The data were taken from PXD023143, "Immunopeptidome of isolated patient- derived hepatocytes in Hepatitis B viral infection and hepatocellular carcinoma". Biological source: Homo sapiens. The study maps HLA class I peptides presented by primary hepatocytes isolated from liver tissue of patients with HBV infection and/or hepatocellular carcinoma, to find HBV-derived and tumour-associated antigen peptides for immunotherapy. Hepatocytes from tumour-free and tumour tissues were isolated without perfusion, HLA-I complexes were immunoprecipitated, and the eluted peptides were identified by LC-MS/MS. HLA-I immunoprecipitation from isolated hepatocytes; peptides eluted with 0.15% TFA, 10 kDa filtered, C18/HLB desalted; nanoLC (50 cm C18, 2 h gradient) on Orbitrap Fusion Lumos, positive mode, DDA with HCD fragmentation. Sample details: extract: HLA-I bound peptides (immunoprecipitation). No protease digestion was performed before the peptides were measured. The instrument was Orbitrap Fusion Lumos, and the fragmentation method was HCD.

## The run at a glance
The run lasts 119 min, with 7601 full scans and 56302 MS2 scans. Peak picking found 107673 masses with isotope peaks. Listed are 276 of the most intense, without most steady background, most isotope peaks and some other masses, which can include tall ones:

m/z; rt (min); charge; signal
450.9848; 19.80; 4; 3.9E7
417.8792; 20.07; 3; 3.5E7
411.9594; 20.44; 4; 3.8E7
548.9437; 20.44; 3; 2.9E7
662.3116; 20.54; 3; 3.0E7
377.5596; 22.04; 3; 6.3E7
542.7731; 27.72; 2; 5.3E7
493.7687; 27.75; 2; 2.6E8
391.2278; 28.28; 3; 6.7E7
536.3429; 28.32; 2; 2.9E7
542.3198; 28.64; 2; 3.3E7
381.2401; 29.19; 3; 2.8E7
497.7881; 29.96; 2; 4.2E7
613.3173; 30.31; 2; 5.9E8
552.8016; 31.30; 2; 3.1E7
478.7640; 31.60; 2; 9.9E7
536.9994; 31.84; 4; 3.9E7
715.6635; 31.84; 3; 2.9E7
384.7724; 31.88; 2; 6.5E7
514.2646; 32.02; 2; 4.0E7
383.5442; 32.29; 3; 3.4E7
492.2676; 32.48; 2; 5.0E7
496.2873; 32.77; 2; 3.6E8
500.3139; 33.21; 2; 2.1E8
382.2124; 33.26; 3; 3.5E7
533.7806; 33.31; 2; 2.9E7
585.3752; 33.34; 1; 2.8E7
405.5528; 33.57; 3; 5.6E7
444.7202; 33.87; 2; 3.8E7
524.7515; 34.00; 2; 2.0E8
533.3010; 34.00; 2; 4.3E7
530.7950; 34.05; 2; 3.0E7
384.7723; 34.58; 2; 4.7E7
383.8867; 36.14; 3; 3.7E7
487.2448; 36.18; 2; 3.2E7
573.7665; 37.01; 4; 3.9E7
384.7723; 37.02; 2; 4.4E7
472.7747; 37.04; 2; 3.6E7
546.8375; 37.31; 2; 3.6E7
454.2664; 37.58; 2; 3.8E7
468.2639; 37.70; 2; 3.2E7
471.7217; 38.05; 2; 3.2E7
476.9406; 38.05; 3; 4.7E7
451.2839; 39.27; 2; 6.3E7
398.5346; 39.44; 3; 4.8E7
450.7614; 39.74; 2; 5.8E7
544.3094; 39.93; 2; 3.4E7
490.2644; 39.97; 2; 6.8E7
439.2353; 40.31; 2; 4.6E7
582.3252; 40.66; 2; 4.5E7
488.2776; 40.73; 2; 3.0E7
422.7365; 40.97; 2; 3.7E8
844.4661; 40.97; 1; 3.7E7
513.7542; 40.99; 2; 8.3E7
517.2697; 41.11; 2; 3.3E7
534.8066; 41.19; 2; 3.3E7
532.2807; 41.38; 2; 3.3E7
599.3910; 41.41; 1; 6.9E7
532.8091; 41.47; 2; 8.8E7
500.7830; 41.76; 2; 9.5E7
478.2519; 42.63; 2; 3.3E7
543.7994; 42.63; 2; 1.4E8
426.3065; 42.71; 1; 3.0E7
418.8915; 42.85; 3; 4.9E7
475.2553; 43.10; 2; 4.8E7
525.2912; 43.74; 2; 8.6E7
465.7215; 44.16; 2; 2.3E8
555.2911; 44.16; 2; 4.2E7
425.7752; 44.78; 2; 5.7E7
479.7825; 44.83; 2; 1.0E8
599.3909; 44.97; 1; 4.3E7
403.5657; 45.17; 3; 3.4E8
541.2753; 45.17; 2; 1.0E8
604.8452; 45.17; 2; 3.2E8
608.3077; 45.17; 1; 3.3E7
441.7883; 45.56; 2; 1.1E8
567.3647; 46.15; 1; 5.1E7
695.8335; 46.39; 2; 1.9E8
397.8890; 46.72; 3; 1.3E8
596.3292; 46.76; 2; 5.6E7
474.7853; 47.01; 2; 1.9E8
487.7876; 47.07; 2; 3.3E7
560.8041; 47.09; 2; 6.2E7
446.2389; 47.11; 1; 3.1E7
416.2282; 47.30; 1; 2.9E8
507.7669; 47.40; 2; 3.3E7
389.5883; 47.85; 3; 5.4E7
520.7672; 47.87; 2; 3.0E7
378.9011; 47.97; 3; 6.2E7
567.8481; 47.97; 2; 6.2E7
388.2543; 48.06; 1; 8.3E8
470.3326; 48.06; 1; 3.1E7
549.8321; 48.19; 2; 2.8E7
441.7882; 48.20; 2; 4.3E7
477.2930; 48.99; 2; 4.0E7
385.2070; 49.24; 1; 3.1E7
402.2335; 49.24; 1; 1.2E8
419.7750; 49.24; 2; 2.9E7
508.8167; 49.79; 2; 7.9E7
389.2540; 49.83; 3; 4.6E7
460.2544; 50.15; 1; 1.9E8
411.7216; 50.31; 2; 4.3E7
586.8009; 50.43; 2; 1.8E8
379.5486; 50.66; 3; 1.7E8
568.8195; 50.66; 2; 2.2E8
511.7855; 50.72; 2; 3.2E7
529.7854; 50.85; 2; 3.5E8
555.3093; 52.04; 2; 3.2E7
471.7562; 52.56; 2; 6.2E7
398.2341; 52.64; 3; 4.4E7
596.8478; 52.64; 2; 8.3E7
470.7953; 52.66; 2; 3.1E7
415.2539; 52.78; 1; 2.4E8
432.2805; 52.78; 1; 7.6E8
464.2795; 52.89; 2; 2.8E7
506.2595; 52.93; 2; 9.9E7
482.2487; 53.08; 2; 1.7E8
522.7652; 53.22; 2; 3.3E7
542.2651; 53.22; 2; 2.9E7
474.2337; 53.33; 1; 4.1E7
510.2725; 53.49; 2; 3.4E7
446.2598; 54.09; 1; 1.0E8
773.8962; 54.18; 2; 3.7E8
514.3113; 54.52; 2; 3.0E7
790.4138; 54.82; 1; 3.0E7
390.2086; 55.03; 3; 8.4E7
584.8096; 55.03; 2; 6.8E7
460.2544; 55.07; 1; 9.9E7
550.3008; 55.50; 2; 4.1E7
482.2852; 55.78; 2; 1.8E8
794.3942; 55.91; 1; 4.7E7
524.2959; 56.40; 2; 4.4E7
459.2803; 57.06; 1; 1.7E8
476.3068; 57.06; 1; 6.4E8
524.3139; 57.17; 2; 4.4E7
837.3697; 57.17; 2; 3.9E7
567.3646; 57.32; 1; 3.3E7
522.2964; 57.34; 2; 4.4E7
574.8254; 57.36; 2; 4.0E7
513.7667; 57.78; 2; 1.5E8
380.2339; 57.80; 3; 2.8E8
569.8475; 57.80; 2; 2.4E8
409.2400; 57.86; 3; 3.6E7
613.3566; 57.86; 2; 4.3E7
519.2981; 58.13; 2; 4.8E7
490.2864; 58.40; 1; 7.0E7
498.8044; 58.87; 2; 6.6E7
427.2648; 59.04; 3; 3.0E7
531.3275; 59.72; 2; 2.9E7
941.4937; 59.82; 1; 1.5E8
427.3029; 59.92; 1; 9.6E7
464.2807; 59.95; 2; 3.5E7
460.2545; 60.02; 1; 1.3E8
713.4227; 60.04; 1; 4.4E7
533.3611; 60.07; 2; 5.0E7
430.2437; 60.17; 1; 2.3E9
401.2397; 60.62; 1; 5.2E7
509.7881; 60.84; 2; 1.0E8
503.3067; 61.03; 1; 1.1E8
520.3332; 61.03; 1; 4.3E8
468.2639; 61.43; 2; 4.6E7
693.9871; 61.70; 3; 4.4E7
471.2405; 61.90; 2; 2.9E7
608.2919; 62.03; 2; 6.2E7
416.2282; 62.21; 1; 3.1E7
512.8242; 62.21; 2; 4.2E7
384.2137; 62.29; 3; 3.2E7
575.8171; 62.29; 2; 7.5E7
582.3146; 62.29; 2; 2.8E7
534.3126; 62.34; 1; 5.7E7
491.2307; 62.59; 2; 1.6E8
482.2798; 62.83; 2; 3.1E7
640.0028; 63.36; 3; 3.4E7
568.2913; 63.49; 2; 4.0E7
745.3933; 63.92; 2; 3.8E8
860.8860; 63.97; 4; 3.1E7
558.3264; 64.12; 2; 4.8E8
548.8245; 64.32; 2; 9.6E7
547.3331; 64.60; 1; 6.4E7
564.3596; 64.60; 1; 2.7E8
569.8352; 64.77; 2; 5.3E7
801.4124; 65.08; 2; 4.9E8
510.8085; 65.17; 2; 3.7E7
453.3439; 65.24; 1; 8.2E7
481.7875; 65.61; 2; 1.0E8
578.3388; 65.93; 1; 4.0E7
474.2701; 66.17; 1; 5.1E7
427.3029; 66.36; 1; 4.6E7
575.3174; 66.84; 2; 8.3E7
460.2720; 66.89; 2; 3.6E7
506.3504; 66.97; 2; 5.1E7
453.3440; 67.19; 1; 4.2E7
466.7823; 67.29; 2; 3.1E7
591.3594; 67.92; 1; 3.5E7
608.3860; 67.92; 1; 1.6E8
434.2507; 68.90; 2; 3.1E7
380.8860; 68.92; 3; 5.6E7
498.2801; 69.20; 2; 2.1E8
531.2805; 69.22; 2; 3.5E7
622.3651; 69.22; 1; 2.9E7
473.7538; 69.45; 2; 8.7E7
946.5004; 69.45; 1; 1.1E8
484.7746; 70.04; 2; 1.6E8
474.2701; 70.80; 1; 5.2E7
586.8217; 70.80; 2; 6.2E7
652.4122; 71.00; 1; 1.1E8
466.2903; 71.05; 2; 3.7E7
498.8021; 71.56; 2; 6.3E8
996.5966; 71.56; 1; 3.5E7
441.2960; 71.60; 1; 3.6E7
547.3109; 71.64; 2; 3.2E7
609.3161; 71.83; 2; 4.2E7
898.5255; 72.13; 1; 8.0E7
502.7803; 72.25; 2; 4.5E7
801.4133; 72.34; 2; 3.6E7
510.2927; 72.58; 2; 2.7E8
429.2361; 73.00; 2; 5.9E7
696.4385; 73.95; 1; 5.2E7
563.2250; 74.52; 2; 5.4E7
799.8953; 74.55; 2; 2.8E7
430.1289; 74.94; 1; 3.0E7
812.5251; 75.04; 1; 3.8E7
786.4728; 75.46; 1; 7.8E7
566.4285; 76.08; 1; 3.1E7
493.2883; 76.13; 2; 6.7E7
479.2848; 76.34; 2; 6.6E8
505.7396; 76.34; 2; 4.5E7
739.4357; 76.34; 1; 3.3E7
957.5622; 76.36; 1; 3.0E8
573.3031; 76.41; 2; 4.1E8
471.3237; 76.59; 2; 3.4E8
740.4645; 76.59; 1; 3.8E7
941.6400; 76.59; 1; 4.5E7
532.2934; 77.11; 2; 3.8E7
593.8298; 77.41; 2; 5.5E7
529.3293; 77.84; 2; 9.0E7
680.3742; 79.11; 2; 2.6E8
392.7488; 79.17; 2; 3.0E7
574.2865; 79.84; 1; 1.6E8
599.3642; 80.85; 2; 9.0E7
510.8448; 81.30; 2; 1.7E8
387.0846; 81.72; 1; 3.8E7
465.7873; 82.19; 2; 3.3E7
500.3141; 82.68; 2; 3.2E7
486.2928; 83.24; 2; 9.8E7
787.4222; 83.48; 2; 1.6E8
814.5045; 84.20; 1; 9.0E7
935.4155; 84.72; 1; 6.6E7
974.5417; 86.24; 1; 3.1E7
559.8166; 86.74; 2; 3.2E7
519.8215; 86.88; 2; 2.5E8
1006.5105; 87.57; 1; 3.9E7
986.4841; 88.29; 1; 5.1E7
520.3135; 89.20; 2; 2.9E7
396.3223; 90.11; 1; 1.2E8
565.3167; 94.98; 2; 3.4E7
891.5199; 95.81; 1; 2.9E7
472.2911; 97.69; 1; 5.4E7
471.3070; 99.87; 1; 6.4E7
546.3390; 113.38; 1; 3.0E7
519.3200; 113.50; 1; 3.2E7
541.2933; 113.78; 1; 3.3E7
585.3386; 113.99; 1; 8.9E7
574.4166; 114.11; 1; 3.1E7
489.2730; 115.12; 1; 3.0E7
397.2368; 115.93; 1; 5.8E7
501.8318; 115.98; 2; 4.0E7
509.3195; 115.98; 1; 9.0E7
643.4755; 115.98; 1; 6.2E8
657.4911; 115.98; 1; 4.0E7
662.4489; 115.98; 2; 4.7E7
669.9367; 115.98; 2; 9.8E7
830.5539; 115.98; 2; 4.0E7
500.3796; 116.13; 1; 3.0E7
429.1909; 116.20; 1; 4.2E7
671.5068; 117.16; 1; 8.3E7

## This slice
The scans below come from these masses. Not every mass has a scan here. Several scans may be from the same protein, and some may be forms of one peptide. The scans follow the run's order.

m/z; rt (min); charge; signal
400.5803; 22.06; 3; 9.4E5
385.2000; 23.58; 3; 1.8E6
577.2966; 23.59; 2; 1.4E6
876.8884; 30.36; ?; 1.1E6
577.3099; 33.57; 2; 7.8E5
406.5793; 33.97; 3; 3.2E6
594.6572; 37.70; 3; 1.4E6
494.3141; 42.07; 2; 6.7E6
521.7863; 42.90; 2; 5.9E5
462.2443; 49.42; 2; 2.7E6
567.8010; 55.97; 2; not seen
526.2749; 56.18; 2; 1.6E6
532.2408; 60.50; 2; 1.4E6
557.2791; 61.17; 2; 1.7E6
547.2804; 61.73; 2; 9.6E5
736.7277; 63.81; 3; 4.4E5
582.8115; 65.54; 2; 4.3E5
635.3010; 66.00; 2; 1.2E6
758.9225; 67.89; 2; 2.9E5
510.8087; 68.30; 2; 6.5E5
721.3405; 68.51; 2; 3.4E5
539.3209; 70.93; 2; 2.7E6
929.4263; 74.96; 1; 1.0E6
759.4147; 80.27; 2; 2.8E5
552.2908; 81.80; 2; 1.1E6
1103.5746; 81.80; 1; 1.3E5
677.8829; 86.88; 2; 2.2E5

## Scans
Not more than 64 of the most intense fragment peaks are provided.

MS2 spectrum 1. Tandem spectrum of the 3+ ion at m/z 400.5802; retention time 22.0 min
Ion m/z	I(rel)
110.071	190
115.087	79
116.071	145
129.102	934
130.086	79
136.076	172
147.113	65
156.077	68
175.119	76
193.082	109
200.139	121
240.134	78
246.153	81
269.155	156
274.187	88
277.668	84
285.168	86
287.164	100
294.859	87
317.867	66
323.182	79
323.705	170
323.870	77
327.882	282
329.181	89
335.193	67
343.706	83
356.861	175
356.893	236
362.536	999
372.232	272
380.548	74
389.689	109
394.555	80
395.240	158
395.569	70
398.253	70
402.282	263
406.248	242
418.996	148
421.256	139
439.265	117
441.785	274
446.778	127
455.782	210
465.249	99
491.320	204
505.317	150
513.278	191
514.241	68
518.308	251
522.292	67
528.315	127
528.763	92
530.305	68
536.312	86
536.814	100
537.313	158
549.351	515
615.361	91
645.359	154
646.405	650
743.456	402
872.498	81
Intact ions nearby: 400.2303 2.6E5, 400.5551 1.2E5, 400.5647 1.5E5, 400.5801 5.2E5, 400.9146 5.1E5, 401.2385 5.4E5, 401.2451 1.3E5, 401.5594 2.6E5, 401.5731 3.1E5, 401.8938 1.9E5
What each peak is:
y1: 147.113
y3: 402.282
y4: 549.351
y5: 646.405
y5++: 323.705
y6: 743.456
y6++: 372.232
y7: 872.498
b2: 200.139
b5++: 277.668
y1-H2O: 129.102
y1-NH3: 130.086
b4-H2O: 439.265
b5-NH3++: 269.155
b9-H2O++: 518.308
int(AKE): 329.181
Call: KAKEPPFVRK
Confidence: 99%

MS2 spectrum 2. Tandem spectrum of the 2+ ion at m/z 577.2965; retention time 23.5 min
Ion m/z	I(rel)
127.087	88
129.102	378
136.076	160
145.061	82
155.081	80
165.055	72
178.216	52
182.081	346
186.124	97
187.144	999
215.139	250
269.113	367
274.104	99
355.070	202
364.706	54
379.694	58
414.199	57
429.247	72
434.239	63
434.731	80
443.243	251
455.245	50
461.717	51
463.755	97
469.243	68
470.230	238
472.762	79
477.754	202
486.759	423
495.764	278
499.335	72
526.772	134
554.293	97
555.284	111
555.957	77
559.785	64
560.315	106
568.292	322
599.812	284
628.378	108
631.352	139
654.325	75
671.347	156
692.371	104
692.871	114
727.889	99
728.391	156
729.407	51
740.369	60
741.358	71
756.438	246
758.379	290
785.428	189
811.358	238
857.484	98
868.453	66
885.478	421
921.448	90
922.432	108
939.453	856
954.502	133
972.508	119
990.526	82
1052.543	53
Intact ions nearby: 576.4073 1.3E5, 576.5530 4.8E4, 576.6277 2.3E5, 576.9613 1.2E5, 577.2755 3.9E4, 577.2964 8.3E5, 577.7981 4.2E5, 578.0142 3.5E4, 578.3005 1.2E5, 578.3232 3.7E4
What each peak is:
y1: 182.081
y2: 269.113
y6: 811.358
y7: 939.453
y7++: 470.230
y8: 1052.543
y8++: 526.772
b2: 215.139
b4: 499.335
b5: 628.378
b6: 756.438
b7: 885.478
b7++: 443.243
b8: 972.508
b8++: 486.759
y7-H2O: 921.448
y7-NH3: 922.432
y7-NH3++: 461.717
b7-NH3: 868.453
b7-H2O++: 434.239
b7-NH3++: 434.731
b8-H2O: 954.502
b8-H2O++: 477.754
a2: 187.144
a7: 857.484
prec-H2O++: 568.292
Y immonium: 136.076
Call: TLKREQESY
Confidence: 99%

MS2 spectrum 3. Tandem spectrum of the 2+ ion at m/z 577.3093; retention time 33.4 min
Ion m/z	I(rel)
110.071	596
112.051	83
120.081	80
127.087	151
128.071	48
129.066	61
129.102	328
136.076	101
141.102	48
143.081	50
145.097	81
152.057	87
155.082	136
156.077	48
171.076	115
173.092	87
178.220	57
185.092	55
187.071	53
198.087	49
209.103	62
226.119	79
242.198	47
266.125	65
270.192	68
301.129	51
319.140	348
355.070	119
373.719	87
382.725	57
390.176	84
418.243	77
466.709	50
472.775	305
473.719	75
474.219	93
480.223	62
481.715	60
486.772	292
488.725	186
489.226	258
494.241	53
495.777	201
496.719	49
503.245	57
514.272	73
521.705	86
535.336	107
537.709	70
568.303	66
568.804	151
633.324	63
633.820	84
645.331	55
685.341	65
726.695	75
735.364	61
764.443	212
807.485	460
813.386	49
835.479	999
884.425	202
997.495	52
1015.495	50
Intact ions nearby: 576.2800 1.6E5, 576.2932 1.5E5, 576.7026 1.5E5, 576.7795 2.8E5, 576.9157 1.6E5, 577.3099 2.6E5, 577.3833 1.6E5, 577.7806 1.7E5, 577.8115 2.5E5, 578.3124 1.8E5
What each peak is:
y2: 319.140
y3: 390.176
y8: 884.425
b2: 270.192
b5: 535.336
b7: 764.443
b7++: 382.725
b8: 835.479
b8++: 418.243
b9++: 486.772
y2-H2O: 301.129
b7-H2O++: 373.719
a2: 242.198
a8: 807.485
prec-H2O++: 568.303
int(AT-CO): 145.097
int(AT-H2O): 155.082
int(AT): 173.092
int(AH): 209.103
H immonium: 110.071
Y immonium: 136.076
Call: RLPPATQAHY
Confidence: 99%

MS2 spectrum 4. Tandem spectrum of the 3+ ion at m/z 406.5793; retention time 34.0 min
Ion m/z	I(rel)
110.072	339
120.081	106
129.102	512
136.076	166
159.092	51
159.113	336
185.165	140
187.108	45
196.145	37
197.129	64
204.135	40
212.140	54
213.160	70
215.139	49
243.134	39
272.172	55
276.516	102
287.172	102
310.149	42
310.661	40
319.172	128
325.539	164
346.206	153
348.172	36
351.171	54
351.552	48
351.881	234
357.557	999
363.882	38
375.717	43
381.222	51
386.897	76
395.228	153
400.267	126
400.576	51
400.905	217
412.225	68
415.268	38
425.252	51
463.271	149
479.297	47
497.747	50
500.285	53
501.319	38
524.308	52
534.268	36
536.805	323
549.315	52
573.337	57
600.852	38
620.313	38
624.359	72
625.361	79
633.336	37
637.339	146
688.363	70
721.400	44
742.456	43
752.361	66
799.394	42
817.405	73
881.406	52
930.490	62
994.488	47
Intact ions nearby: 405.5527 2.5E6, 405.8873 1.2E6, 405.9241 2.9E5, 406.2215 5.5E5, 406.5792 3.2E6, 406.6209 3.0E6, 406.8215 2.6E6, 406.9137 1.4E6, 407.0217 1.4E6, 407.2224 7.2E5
What each peak is:
y4: 549.315
y7+++: 325.539
y8+++: 363.882
y7-NH3++: 479.297
y8-NH3++: 536.805
prec-H2O+++: 400.576
prec-NH3+++: 400.905
F immonium: 120.081
Call: KDRLRINRF
Confidence: 60%
Also possible: something else [40%]

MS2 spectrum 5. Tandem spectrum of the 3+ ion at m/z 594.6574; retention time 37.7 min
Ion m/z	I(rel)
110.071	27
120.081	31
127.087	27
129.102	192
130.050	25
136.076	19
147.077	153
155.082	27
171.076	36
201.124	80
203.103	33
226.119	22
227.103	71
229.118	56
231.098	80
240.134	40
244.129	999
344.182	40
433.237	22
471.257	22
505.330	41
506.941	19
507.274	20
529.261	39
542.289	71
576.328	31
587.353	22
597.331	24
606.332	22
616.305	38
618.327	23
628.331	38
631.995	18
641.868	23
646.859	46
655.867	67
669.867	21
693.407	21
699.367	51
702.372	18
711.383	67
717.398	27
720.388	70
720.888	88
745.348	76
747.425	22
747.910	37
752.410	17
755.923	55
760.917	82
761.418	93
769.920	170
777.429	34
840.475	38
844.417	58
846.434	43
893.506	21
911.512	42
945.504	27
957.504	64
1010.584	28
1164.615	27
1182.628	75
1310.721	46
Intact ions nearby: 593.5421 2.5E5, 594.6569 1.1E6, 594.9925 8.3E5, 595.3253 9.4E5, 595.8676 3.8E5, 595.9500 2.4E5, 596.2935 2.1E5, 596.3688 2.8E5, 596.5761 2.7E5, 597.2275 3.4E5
What each peak is:
y1: 147.077
y2: 244.129
y14++: 777.429
b2: 229.118
b5: 529.261
b6: 628.331
b7: 699.367
b8: 846.434
b9: 945.504
b12++: 669.867
b13++: 720.388
b14++: 769.920
y1-NH3: 130.050
y2-H2O: 226.119
y2-NH3: 227.103
b13-H2O++: 711.383
b14-H2O++: 760.917
a2: 201.124
H immonium: 110.071
F immonium: 120.081
b13++ isotope: 720.888
b14-H2O++ isotope: 761.418
Call: VEKGDVAFVKHQTVPQ
Confidence: 98%

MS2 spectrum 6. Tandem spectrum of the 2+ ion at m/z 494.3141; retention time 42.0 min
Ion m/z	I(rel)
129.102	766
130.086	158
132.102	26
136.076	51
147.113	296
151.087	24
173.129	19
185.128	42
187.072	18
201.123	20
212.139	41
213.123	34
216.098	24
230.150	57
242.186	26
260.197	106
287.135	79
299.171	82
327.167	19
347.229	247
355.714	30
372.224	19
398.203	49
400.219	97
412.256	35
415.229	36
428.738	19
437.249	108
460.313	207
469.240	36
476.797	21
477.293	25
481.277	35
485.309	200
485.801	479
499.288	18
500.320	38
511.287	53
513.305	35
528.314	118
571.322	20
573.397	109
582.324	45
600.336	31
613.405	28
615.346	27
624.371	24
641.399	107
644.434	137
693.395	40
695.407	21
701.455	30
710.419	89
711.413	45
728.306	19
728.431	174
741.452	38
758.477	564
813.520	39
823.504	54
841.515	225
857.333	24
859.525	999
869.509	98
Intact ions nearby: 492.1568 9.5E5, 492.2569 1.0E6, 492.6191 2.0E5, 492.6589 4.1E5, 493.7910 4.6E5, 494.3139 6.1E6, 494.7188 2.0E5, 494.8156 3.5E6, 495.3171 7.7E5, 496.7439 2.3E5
What each peak is:
y1: 132.102
y2: 260.197
y3: 347.229
y4: 460.313
y8: 859.525
b2: 242.186
b5: 528.314
b6: 641.399
b7: 728.431
y8-H2O: 841.515
b5-NH3: 511.287
b6-NH3: 624.371
b7-H2O: 710.419
b7-H2O++: 355.714
a5: 500.320
a6: 613.405
prec-H2O++: 485.309
prec-NH3++: 485.801
int(LS-CO): 173.129
int(IA): 185.128
int(LS): 201.123
int(SQ): 216.098
int(ASQ): 287.135
int(IASQ): 400.219
Call: KIASQLSKL
Confidence: 98%

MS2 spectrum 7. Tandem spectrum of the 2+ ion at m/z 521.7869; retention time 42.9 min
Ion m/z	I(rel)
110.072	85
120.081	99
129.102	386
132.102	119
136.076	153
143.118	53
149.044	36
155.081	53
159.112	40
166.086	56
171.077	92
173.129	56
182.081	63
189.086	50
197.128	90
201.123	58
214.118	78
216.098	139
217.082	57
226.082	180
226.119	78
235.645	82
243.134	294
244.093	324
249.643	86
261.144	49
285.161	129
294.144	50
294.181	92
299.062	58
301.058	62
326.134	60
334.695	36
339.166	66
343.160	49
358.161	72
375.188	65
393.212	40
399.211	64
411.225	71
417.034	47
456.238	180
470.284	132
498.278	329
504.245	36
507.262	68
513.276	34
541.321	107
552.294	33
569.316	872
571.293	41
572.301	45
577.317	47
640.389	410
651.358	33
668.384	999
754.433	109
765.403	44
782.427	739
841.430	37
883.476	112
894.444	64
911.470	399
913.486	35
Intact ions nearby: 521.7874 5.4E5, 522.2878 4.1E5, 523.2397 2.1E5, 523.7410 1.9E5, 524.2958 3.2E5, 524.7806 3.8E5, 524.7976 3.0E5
What each peak is:
y1: 132.102
y2: 261.144
y3: 375.188
b3: 399.211
b4: 498.278
b4++: 249.643
b5: 569.316
b6: 668.384
b6++: 334.695
b7: 782.427
b8: 911.470
b8++: 456.238
y2-H2O: 243.134
y3-NH3: 358.161
b5-NH3: 552.294
b6-NH3: 651.358
b7-NH3: 765.403
b8-NH3: 894.444
a4: 470.284
a5: 541.321
a6: 640.389
a7: 754.433
a8: 883.476
prec-NH3++: 513.276
int(NV): 214.118
int(NE-CO): 216.098
int(NE-H2O): 226.082
int(NE): 244.093
int(VNE): 343.160
Call: RQNVAVNEL
Confidence: 99%

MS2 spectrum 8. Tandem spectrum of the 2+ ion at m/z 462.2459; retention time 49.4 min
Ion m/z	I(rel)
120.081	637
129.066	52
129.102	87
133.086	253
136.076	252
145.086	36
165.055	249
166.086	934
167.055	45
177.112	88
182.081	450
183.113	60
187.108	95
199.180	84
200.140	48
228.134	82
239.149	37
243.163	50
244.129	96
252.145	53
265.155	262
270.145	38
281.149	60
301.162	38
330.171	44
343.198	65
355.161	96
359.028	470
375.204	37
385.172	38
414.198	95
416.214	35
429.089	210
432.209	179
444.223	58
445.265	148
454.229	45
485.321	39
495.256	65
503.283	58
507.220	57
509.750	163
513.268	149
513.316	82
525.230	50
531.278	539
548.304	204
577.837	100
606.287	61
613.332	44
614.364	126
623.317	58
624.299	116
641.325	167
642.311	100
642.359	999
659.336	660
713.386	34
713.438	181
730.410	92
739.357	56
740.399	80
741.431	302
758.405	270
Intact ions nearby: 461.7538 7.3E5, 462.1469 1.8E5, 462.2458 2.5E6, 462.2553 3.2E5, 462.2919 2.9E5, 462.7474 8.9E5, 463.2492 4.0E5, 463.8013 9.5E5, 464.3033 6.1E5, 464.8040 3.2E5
What each peak is:
y1: 166.086
y2: 265.155
b2: 244.129
b4: 432.209
b5: 531.278
b6: 659.336
b6++: 330.171
b7: 758.405
y3-H2O: 375.204
b4-H2O: 414.198
b5-H2O: 513.268
b6-H2O: 641.325
b6-NH3: 642.311
b7-H2O: 740.399
a5: 503.283
a7: 730.410
int(VQ-CO): 200.140
int(VQ): 228.134
int(STVQ): 416.214
F immonium: 120.081
Call: KDSTVQVF
Confidence: 99%

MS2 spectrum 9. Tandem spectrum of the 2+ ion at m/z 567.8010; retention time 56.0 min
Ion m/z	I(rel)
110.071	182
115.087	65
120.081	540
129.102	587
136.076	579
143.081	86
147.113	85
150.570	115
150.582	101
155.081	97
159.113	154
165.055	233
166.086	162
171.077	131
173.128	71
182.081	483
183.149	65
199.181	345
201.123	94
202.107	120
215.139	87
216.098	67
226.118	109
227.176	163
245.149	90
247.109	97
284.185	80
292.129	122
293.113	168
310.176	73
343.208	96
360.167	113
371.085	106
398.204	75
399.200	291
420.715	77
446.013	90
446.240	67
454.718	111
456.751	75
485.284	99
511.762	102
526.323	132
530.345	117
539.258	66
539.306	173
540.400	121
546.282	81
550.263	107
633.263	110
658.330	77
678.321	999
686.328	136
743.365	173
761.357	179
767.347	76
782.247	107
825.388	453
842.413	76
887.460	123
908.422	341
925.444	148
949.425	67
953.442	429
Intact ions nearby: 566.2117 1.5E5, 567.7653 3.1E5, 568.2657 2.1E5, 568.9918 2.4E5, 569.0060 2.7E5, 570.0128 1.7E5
What each peak is:
y1: 166.086
y3: 360.167
y6: 633.263
y7: 761.357
y8: 908.422
y8++: 454.718
b2: 227.176
b8++: 456.751
a2: 199.181
H immonium: 110.071
F immonium: 120.081
Call: LLFKDSAHGF
Confidence: 99%

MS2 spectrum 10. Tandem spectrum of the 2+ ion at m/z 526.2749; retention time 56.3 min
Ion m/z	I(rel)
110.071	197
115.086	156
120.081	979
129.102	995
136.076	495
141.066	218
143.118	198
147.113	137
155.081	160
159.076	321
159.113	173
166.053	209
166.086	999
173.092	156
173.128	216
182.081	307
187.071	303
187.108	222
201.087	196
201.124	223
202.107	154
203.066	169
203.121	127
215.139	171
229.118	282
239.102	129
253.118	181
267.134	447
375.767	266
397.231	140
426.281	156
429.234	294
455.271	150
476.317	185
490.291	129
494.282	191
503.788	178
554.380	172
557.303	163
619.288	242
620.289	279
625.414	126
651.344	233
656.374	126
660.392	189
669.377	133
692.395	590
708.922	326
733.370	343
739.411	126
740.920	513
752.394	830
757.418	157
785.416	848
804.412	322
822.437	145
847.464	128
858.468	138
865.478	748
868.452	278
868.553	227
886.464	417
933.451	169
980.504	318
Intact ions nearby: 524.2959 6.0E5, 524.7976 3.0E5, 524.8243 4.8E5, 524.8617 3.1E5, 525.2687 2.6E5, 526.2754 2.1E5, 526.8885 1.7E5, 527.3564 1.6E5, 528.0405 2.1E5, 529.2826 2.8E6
What each peak is:
y1: 166.086
y2: 267.134
y5: 651.344
y6: 752.394
y7: 865.478
y8: 980.504
b2: 187.071
b5: 557.303
b6: 656.374
b7: 785.416
b8: 886.464
y7-H2O: 847.464
b8-H2O: 868.452
a2: 159.076
a7: 757.418
a8: 858.468
F immonium: 120.081
Call: ADLTRVETF
Confidence: 99%

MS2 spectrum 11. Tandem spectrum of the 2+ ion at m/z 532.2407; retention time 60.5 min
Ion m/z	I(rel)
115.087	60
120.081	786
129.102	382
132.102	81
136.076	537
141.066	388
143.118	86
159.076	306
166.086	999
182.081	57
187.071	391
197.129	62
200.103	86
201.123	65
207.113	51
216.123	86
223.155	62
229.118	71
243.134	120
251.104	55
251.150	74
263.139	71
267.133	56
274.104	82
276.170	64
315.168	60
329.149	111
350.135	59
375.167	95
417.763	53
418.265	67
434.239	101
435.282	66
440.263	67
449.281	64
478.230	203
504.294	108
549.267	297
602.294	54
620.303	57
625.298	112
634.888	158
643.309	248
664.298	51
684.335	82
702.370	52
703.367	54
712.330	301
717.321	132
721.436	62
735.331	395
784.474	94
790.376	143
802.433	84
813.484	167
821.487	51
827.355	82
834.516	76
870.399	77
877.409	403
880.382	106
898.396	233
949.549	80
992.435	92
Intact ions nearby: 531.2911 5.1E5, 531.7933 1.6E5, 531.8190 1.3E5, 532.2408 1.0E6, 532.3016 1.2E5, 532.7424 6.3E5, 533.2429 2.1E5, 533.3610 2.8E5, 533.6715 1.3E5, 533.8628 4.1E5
What each peak is:
y1: 166.086
y2: 329.149
y5: 643.309
y6: 790.376
y7: 877.409
y8: 992.435
b2: 187.071
b3: 274.104
b5: 549.267
b6: 620.303
b7: 735.331
b8: 898.396
y5-H2O: 625.298
b6-H2O: 602.294
b7-H2O: 717.321
b8-H2O: 880.382
a2: 159.076
a8: 870.399
int(FK): 276.170
int(KAD): 315.168
int(DSF): 350.135
int(SFKA): 434.239
int(DSFK): 478.230
F immonium: 120.081
Y immonium: 136.076
Call: ADSFKADYF
Confidence: 99%

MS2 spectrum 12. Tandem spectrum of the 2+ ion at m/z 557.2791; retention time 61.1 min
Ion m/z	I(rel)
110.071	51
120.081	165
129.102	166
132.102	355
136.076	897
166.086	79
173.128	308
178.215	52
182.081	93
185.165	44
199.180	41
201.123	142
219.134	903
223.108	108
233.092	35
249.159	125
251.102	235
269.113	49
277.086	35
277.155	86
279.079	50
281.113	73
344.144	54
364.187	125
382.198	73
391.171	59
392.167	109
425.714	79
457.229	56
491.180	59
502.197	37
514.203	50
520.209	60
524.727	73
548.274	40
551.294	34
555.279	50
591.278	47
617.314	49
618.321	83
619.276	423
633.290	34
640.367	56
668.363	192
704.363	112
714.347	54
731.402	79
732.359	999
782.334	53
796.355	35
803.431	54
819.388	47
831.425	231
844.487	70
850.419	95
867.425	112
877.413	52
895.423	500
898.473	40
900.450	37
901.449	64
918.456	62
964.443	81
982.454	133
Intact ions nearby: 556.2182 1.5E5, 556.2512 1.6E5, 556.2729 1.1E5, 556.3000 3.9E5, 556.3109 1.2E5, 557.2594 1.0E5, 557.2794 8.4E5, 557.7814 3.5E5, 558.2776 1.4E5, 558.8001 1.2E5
What each peak is:
y1: 132.102
y2: 219.134
y3: 382.198
b4: 520.209
b5: 619.276
b6: 732.359
b7: 895.423
b8: 982.454
y2-H2O: 201.123
y3-H2O: 364.187
b4-H2O: 502.197
b5-CH4SO: 555.279
b6-CH4SO: 668.363
b6-H2O: 714.347
b7-CH4SO: 831.425
b7-H2O: 877.413
b8-CH4SO: 918.456
b8-H2O: 964.443
a5: 591.278
a6: 704.363
a7: 867.425
prec-H2O++: 548.274
int(YS-CO): 223.108
int(YS-H2O): 233.092
int(LY-CO): 249.159
int(YS): 251.102
int(LY): 277.155
int(DEV): 344.144
int(DEVL): 457.229
int(M(+15.99)DEV): 491.180
Y immonium: 136.076
Call: KM(+15.99)DEVLYSI
Confidence: 99%

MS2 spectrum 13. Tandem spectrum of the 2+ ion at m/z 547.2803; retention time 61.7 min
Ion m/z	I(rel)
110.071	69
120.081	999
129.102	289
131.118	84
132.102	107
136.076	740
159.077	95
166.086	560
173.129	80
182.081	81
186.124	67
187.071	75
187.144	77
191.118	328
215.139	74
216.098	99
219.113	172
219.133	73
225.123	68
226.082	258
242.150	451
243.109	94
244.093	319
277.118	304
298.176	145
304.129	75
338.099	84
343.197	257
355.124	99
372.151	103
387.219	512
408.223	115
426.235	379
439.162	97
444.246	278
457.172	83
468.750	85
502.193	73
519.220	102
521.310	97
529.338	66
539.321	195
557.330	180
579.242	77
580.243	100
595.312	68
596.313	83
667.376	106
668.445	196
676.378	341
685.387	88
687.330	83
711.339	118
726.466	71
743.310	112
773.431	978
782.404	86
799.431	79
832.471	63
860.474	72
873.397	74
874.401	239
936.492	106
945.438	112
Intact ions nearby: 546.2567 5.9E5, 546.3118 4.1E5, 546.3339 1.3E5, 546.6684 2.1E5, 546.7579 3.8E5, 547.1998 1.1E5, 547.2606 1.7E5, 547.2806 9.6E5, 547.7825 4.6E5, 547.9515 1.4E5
What each peak is:
y1: 166.086
b2: 242.150
b3: 343.197
b4: 444.246
b5: 557.330
b6: 685.387
b7: 799.431
y2-H2O: 277.118
y4-H2O: 519.220
b2-NH3: 225.123
b4-H2O: 426.235
b5-H2O: 539.321
b6-H2O: 667.376
b7-NH3: 782.404
a5: 529.338
int(QNE): 372.151
F immonium: 120.081
Call: IQTTIQNEF
Confidence: 99%

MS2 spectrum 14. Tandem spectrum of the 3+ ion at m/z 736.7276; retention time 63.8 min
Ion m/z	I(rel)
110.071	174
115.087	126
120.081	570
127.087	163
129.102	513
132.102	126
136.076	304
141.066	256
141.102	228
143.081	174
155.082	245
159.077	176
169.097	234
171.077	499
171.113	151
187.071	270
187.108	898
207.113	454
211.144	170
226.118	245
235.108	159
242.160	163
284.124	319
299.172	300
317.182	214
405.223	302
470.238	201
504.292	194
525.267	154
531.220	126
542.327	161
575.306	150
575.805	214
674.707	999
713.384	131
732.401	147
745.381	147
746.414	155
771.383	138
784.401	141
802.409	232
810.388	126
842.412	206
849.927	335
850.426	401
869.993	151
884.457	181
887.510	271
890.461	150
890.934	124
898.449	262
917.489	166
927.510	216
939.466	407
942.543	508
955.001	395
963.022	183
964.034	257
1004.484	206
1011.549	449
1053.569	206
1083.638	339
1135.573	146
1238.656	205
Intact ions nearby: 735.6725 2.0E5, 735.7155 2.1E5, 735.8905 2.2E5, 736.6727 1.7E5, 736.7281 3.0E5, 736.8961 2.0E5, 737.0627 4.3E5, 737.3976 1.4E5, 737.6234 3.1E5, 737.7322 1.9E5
What each peak is:
y1: 132.102
y3: 317.182
y8: 887.510
y10: 1083.638
y10++: 542.327
y15++: 869.993
y16++: 927.510
y17++: 963.022
y18++: 1011.549
y18+++: 674.707
b2: 187.071
b3: 284.124
y2-H2O: 171.113
y3-H2O: 299.172
a2: 159.077
H immonium: 110.071
Y immonium: 136.076
Call: ADPADYNKIHPVDKLTIQGL
Confidence: 90%

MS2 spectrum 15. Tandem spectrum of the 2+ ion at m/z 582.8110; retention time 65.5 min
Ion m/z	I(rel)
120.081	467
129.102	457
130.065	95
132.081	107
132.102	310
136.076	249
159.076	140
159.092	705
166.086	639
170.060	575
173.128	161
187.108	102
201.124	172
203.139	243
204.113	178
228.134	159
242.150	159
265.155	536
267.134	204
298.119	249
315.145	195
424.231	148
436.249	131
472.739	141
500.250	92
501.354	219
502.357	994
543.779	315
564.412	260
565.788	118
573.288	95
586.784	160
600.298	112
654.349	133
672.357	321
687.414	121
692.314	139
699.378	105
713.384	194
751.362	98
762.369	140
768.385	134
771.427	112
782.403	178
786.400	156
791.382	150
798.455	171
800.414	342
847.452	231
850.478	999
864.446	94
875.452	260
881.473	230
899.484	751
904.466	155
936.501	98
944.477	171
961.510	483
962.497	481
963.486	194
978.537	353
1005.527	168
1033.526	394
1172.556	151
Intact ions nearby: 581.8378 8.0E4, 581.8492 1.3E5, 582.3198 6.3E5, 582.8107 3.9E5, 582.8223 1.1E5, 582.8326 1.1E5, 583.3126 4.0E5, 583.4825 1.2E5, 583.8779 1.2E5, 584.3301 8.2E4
What each peak is:
y1: 132.102
y2: 203.139
y6: 687.414
y7: 850.478
y8: 978.537
b2: 315.145
b5: 762.369
b6: 875.452
b8: 1033.526
y8-NH3: 961.510
b2-NH3: 298.119
b7-H2O: 944.477
b7-H2O++: 472.739
a6: 847.452
a8: 1005.527
Y immonium: 136.076
W immonium: 159.092
Call: WQYRQLSAL
Confidence: 99%

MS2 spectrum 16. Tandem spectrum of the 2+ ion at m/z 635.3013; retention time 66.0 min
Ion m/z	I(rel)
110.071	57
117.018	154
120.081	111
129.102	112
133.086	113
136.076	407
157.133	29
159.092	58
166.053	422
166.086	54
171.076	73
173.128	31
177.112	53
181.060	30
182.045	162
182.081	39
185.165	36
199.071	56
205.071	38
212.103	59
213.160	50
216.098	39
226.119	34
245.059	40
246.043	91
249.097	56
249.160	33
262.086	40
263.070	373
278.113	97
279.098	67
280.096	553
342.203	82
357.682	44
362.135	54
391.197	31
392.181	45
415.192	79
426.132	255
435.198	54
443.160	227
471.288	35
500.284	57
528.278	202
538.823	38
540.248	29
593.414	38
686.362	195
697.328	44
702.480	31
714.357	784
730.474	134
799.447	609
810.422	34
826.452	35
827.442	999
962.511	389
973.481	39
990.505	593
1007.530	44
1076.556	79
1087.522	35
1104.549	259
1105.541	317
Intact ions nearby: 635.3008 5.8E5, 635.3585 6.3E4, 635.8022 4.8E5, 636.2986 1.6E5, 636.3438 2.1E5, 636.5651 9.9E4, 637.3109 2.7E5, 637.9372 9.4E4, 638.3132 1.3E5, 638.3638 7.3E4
What each peak is:
y1: 166.053
y2: 280.096
y3: 443.160
b3: 415.192
b4: 528.278
b5: 714.357
b5++: 357.682
b6: 827.442
b7: 990.505
b8: 1104.549
y2-CH4SO: 216.098
y2-H2O: 262.086
y2-NH3: 263.070
y3-NH3: 426.132
b5-NH3: 697.328
b6-NH3: 810.422
b7-NH3: 973.481
b8-NH3: 1087.522
a4: 500.284
a5: 686.362
a6: 799.447
a7: 962.511
a8: 1076.556
int(YN): 278.113
int(IYN): 391.197
Y immonium: 136.076
W immonium: 159.092
Call: REELWIYNM(+15.99)
Confidence: 99%

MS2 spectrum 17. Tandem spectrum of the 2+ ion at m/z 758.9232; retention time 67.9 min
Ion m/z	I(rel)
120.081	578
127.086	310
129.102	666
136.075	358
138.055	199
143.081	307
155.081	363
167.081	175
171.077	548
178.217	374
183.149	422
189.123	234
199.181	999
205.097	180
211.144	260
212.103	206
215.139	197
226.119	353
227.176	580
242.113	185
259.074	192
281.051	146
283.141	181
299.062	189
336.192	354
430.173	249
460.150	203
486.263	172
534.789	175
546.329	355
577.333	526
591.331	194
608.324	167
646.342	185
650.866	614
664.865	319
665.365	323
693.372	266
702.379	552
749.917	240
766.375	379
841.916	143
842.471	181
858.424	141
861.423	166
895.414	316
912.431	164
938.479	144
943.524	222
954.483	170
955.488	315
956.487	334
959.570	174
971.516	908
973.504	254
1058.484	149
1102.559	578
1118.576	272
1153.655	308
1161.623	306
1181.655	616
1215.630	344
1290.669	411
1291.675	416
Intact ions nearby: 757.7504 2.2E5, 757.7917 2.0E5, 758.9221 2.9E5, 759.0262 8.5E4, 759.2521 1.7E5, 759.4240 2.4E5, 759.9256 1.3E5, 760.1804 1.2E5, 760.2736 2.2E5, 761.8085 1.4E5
What each peak is: -
Call: unknown

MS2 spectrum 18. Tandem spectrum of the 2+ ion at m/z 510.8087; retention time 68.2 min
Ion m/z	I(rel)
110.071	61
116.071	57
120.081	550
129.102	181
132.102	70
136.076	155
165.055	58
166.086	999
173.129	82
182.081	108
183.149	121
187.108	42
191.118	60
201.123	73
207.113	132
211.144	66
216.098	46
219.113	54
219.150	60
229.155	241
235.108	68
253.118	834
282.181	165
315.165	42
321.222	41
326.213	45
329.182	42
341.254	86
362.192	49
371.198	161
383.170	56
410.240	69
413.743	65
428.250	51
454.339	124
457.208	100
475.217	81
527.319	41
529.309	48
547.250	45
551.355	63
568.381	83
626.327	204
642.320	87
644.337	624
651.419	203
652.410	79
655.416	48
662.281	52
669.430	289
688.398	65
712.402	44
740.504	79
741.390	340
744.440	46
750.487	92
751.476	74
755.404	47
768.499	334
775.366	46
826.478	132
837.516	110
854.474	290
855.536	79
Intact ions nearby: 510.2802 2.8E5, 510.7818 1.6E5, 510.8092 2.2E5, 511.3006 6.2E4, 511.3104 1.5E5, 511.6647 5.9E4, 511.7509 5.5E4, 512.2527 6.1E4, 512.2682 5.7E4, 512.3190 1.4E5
What each peak is:
y1: 166.086
y2: 253.118
b3: 341.254
b4: 454.339
b5: 568.381
b6: 669.430
b7: 768.499
b8: 855.536
y2-H2O: 235.108
b5-NH3: 551.355
b6-H2O: 651.419
b6-NH3: 652.410
b6-H2O++: 326.213
b7-H2O: 750.487
b7-NH3: 751.476
b8-H2O: 837.516
a7: 740.504
int(TV-CO): 173.129
int(VS): 187.108
int(TV): 201.123
int(NT): 216.098
int(NTV): 315.165
int(INT): 329.182
int(VINT): 428.250
F immonium: 120.081
Call: KLVINTVSF
Confidence: 99%

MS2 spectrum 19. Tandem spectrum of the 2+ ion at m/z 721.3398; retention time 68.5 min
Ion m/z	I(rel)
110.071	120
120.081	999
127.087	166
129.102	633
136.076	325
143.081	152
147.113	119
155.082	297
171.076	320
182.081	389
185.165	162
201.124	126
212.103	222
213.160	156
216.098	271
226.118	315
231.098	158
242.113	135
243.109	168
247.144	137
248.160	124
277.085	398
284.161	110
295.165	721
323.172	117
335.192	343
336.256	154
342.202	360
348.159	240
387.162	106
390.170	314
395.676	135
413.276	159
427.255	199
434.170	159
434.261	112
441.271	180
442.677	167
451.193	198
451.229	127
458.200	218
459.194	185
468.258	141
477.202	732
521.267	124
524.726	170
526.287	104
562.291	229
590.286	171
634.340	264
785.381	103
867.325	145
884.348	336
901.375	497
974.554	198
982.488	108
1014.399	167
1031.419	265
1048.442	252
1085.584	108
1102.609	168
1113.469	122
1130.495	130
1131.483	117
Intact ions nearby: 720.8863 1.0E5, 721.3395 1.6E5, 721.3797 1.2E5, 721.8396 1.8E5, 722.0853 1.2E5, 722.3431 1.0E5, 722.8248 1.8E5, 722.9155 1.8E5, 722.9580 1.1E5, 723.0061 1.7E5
What each peak is:
y1: 182.081
y2: 295.165
b2: 216.098
b4: 458.200
b8: 901.375
b9: 1048.442
b8-NH3: 884.348
b9-NH3: 1031.419
b10-NH3: 1130.495
F immonium: 120.081
Y immonium: 136.076
Call: SQNQSNNQFVLY
Confidence: 99%

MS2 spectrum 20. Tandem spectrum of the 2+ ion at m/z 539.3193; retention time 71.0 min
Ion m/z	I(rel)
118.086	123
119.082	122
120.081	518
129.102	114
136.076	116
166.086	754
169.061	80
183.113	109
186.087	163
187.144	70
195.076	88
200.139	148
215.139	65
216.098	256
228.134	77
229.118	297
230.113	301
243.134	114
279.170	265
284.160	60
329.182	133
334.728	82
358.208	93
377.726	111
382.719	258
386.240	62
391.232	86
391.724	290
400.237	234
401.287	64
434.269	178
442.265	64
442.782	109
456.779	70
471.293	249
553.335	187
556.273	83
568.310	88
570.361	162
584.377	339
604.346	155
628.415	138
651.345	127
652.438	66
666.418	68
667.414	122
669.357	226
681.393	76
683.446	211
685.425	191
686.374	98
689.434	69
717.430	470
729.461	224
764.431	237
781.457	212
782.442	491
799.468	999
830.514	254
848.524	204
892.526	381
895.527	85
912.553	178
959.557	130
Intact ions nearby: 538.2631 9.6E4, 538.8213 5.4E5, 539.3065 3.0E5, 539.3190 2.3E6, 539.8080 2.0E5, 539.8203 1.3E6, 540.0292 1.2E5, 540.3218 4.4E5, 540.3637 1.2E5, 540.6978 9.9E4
What each peak is:
y1: 166.086
y2: 279.170
y7: 848.524
b2: 230.113
b3: 358.208
b4: 471.293
b5: 584.377
b6: 685.425
b7: 799.468
b7++: 400.237
b8: 912.553
b8++: 456.779
y7-H2O: 830.514
y8-NH3: 959.557
b6-H2O: 667.414
b7-H2O: 781.457
b7-NH3: 782.442
b7-H2O++: 391.232
b7-NH3++: 391.724
b8-NH3: 895.527
int(IT-CO): 187.144
int(NI-CO): 200.139
int(IT): 215.139
int(TN): 216.098
int(NI): 228.134
int(ITN): 329.182
int(LITN): 442.265
F immonium: 120.081
Call: TQKLITNIF
Confidence: 99%

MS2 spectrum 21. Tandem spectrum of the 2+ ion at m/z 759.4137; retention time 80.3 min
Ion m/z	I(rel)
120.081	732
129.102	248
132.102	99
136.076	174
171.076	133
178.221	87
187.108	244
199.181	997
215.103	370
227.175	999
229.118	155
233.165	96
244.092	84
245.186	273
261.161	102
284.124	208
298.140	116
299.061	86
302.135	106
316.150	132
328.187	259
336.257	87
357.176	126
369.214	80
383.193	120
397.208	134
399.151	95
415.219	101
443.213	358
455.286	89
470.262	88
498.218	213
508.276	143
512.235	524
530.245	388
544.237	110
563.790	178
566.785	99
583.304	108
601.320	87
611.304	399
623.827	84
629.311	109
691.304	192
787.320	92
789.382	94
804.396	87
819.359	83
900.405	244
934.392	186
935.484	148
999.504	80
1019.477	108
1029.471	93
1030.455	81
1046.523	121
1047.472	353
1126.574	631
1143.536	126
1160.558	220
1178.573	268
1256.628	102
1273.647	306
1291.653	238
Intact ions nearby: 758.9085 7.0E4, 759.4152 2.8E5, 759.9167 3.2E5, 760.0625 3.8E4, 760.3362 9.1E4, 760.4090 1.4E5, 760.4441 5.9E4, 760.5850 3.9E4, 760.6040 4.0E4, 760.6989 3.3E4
What each peak is:
y1: 132.102
y2: 245.186
y8: 935.484
y10: 1178.573
y11: 1291.653
b2: 227.175
b4: 455.286
b10: 1126.574
b10++: 563.790
b11: 1273.647
y9-NH3: 1046.523
y10-H2O: 1160.558
a2: 199.181
int(ID): 229.118
int(FL-CO): 233.165
int(DQ): 244.092
int(FL): 261.161
int(IDQ): 357.176
int(LIDQ): 470.262
F immonium: 120.081
Call: ILIDQGKDDQFLL
Confidence: 99%

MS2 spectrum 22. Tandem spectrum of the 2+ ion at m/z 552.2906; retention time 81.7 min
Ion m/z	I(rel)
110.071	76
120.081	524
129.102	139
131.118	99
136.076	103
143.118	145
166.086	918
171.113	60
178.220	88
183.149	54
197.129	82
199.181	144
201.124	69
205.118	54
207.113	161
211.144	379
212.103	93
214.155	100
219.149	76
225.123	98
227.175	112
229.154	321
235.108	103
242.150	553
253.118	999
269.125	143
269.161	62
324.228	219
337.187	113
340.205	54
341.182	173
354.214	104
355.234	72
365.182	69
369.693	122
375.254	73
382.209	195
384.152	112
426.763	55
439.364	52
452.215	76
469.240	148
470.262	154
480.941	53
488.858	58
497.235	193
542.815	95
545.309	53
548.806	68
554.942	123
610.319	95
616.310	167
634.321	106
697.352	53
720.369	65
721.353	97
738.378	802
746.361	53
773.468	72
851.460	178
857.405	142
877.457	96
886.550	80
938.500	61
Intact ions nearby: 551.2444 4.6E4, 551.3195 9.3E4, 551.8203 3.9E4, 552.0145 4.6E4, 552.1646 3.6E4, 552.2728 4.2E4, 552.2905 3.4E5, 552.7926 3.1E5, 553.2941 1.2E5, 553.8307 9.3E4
What each peak is:
y1: 166.086
y2: 253.118
y6: 634.321
b2: 242.150
b3: 355.234
b4: 470.262
b7: 738.378
b8: 851.460
b9: 938.500
y2-H2O: 235.108
y6-H2O: 616.310
b2-NH3: 225.123
b7-H2O: 720.369
b7-NH3: 721.353
a2: 214.155
int(GL-CO): 143.118
int(GL): 171.113
int(LS): 201.124
int(PN): 212.103
int(PNG): 269.125
int(PNGL): 382.209
int(DPNG): 384.152
int(PNGLS): 469.240
F immonium: 120.081
Call: IQIDPNGLSF
Confidence: 99%

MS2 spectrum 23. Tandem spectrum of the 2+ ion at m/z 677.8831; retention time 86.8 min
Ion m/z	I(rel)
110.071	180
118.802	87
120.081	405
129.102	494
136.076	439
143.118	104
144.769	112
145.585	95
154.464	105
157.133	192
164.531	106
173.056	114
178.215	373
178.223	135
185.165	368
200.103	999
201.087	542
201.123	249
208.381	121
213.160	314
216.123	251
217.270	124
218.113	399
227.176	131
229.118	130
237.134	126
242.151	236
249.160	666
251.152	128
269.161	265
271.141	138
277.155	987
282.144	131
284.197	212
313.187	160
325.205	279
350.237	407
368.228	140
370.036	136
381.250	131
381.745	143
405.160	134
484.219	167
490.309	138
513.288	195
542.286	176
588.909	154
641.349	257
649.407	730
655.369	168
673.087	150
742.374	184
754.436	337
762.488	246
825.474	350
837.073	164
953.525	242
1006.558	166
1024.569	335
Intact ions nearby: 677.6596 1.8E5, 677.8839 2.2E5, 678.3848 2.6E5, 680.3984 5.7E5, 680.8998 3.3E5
What each peak is:
y2: 218.113
b2: 213.160
b3: 284.197
b6: 641.349
b7: 754.436
b8: 825.474
b9: 953.525
b10: 1024.569
y2-H2O: 200.103
y2-NH3: 201.087
y3-H2O: 313.187
b10-H2O: 1006.558
a2: 185.165
int(AQA): 271.141
Call: VLADIELAQALQA
Confidence: 99%

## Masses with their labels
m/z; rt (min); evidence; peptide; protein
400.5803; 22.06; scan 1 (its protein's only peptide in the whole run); KAKEPPFVRK; ZC3H4 (rests on one peptide)
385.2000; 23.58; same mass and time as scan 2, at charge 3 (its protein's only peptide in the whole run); TLKREQESY; GOLGA5 (rests on one peptide)
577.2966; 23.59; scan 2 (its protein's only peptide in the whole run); TLKREQESY; GOLGA5 (rests on one peptide)
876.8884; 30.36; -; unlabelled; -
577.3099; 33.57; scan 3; RLPPATQAHY; RDH5
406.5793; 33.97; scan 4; KDRLRINRF (uncertain); EPB41L2, if the peptide is right
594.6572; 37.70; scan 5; VEKGDVAFVKHQTVPQ; TF
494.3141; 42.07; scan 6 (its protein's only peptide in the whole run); KIASQLSKL; FSIP2 (rests on one peptide)
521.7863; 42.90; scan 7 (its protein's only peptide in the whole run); RQNVAVNEL; ZYX (rests on one peptide)
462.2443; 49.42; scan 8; KDSTVQVF; EDEM1
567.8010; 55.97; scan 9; LLFKDSAHGF; TF
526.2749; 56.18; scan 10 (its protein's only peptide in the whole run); ADLTRVETF; PMS2P2 (rests on one peptide)
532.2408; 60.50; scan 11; ADSFKADYF; KDM5C
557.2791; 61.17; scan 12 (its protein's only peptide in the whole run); KM(+15.99)DEVLYSI; TXNL4A (rests on one peptide)
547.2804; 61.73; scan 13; IQTTIQNEF; ABCC2
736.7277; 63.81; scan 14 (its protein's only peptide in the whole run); ADPADYNKIHPVDKLTIQGL; ACO2 (rests on one peptide)
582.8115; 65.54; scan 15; WQYRQLSAL; RPL15
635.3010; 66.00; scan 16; REELWIYNM(+15.99); KLHDC2
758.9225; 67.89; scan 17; unlabelled; -
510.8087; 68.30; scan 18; KLVINTVSF; EDEM1
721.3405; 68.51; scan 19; SQNQSNNQFVLY; KNG1
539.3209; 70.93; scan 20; TQKLITNIF; PARP3
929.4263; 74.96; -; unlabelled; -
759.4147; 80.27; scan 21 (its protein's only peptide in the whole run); ILIDQGKDDQFLL; ESD (rests on one peptide)
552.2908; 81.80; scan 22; IQIDPNGLSF; KNG1
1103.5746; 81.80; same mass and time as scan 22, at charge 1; IQIDPNGLSF; KNG1
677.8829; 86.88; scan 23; VLADIELAQALQA; PARP3

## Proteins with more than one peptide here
- Scans 5 and 9: 2 peptides of Serotransferrin (TF, P02787). These scans cover residues 312-321 and 544-559 of its 698 residues.
- Scans 8 and 18: 2 peptides of ER degradation-enhancing alpha-mannosidase-like protein 1 (EDEM1, Q92611). These scans cover residues 207-215 and 217-224 of its 657 residues.
- Scans 19 and 22: 2 peptides of Kininogen-1 (KNG1, P01042). These scans cover residues 46-57 and 591-600 of its 644 residues.
- Scans 20 and 23: 2 peptides of Protein mono-ADP-ribosyltransferase PARP3 (PARP3, Q9Y6F1). These scans cover residues 189-197 and 288-300 of its 533 residues.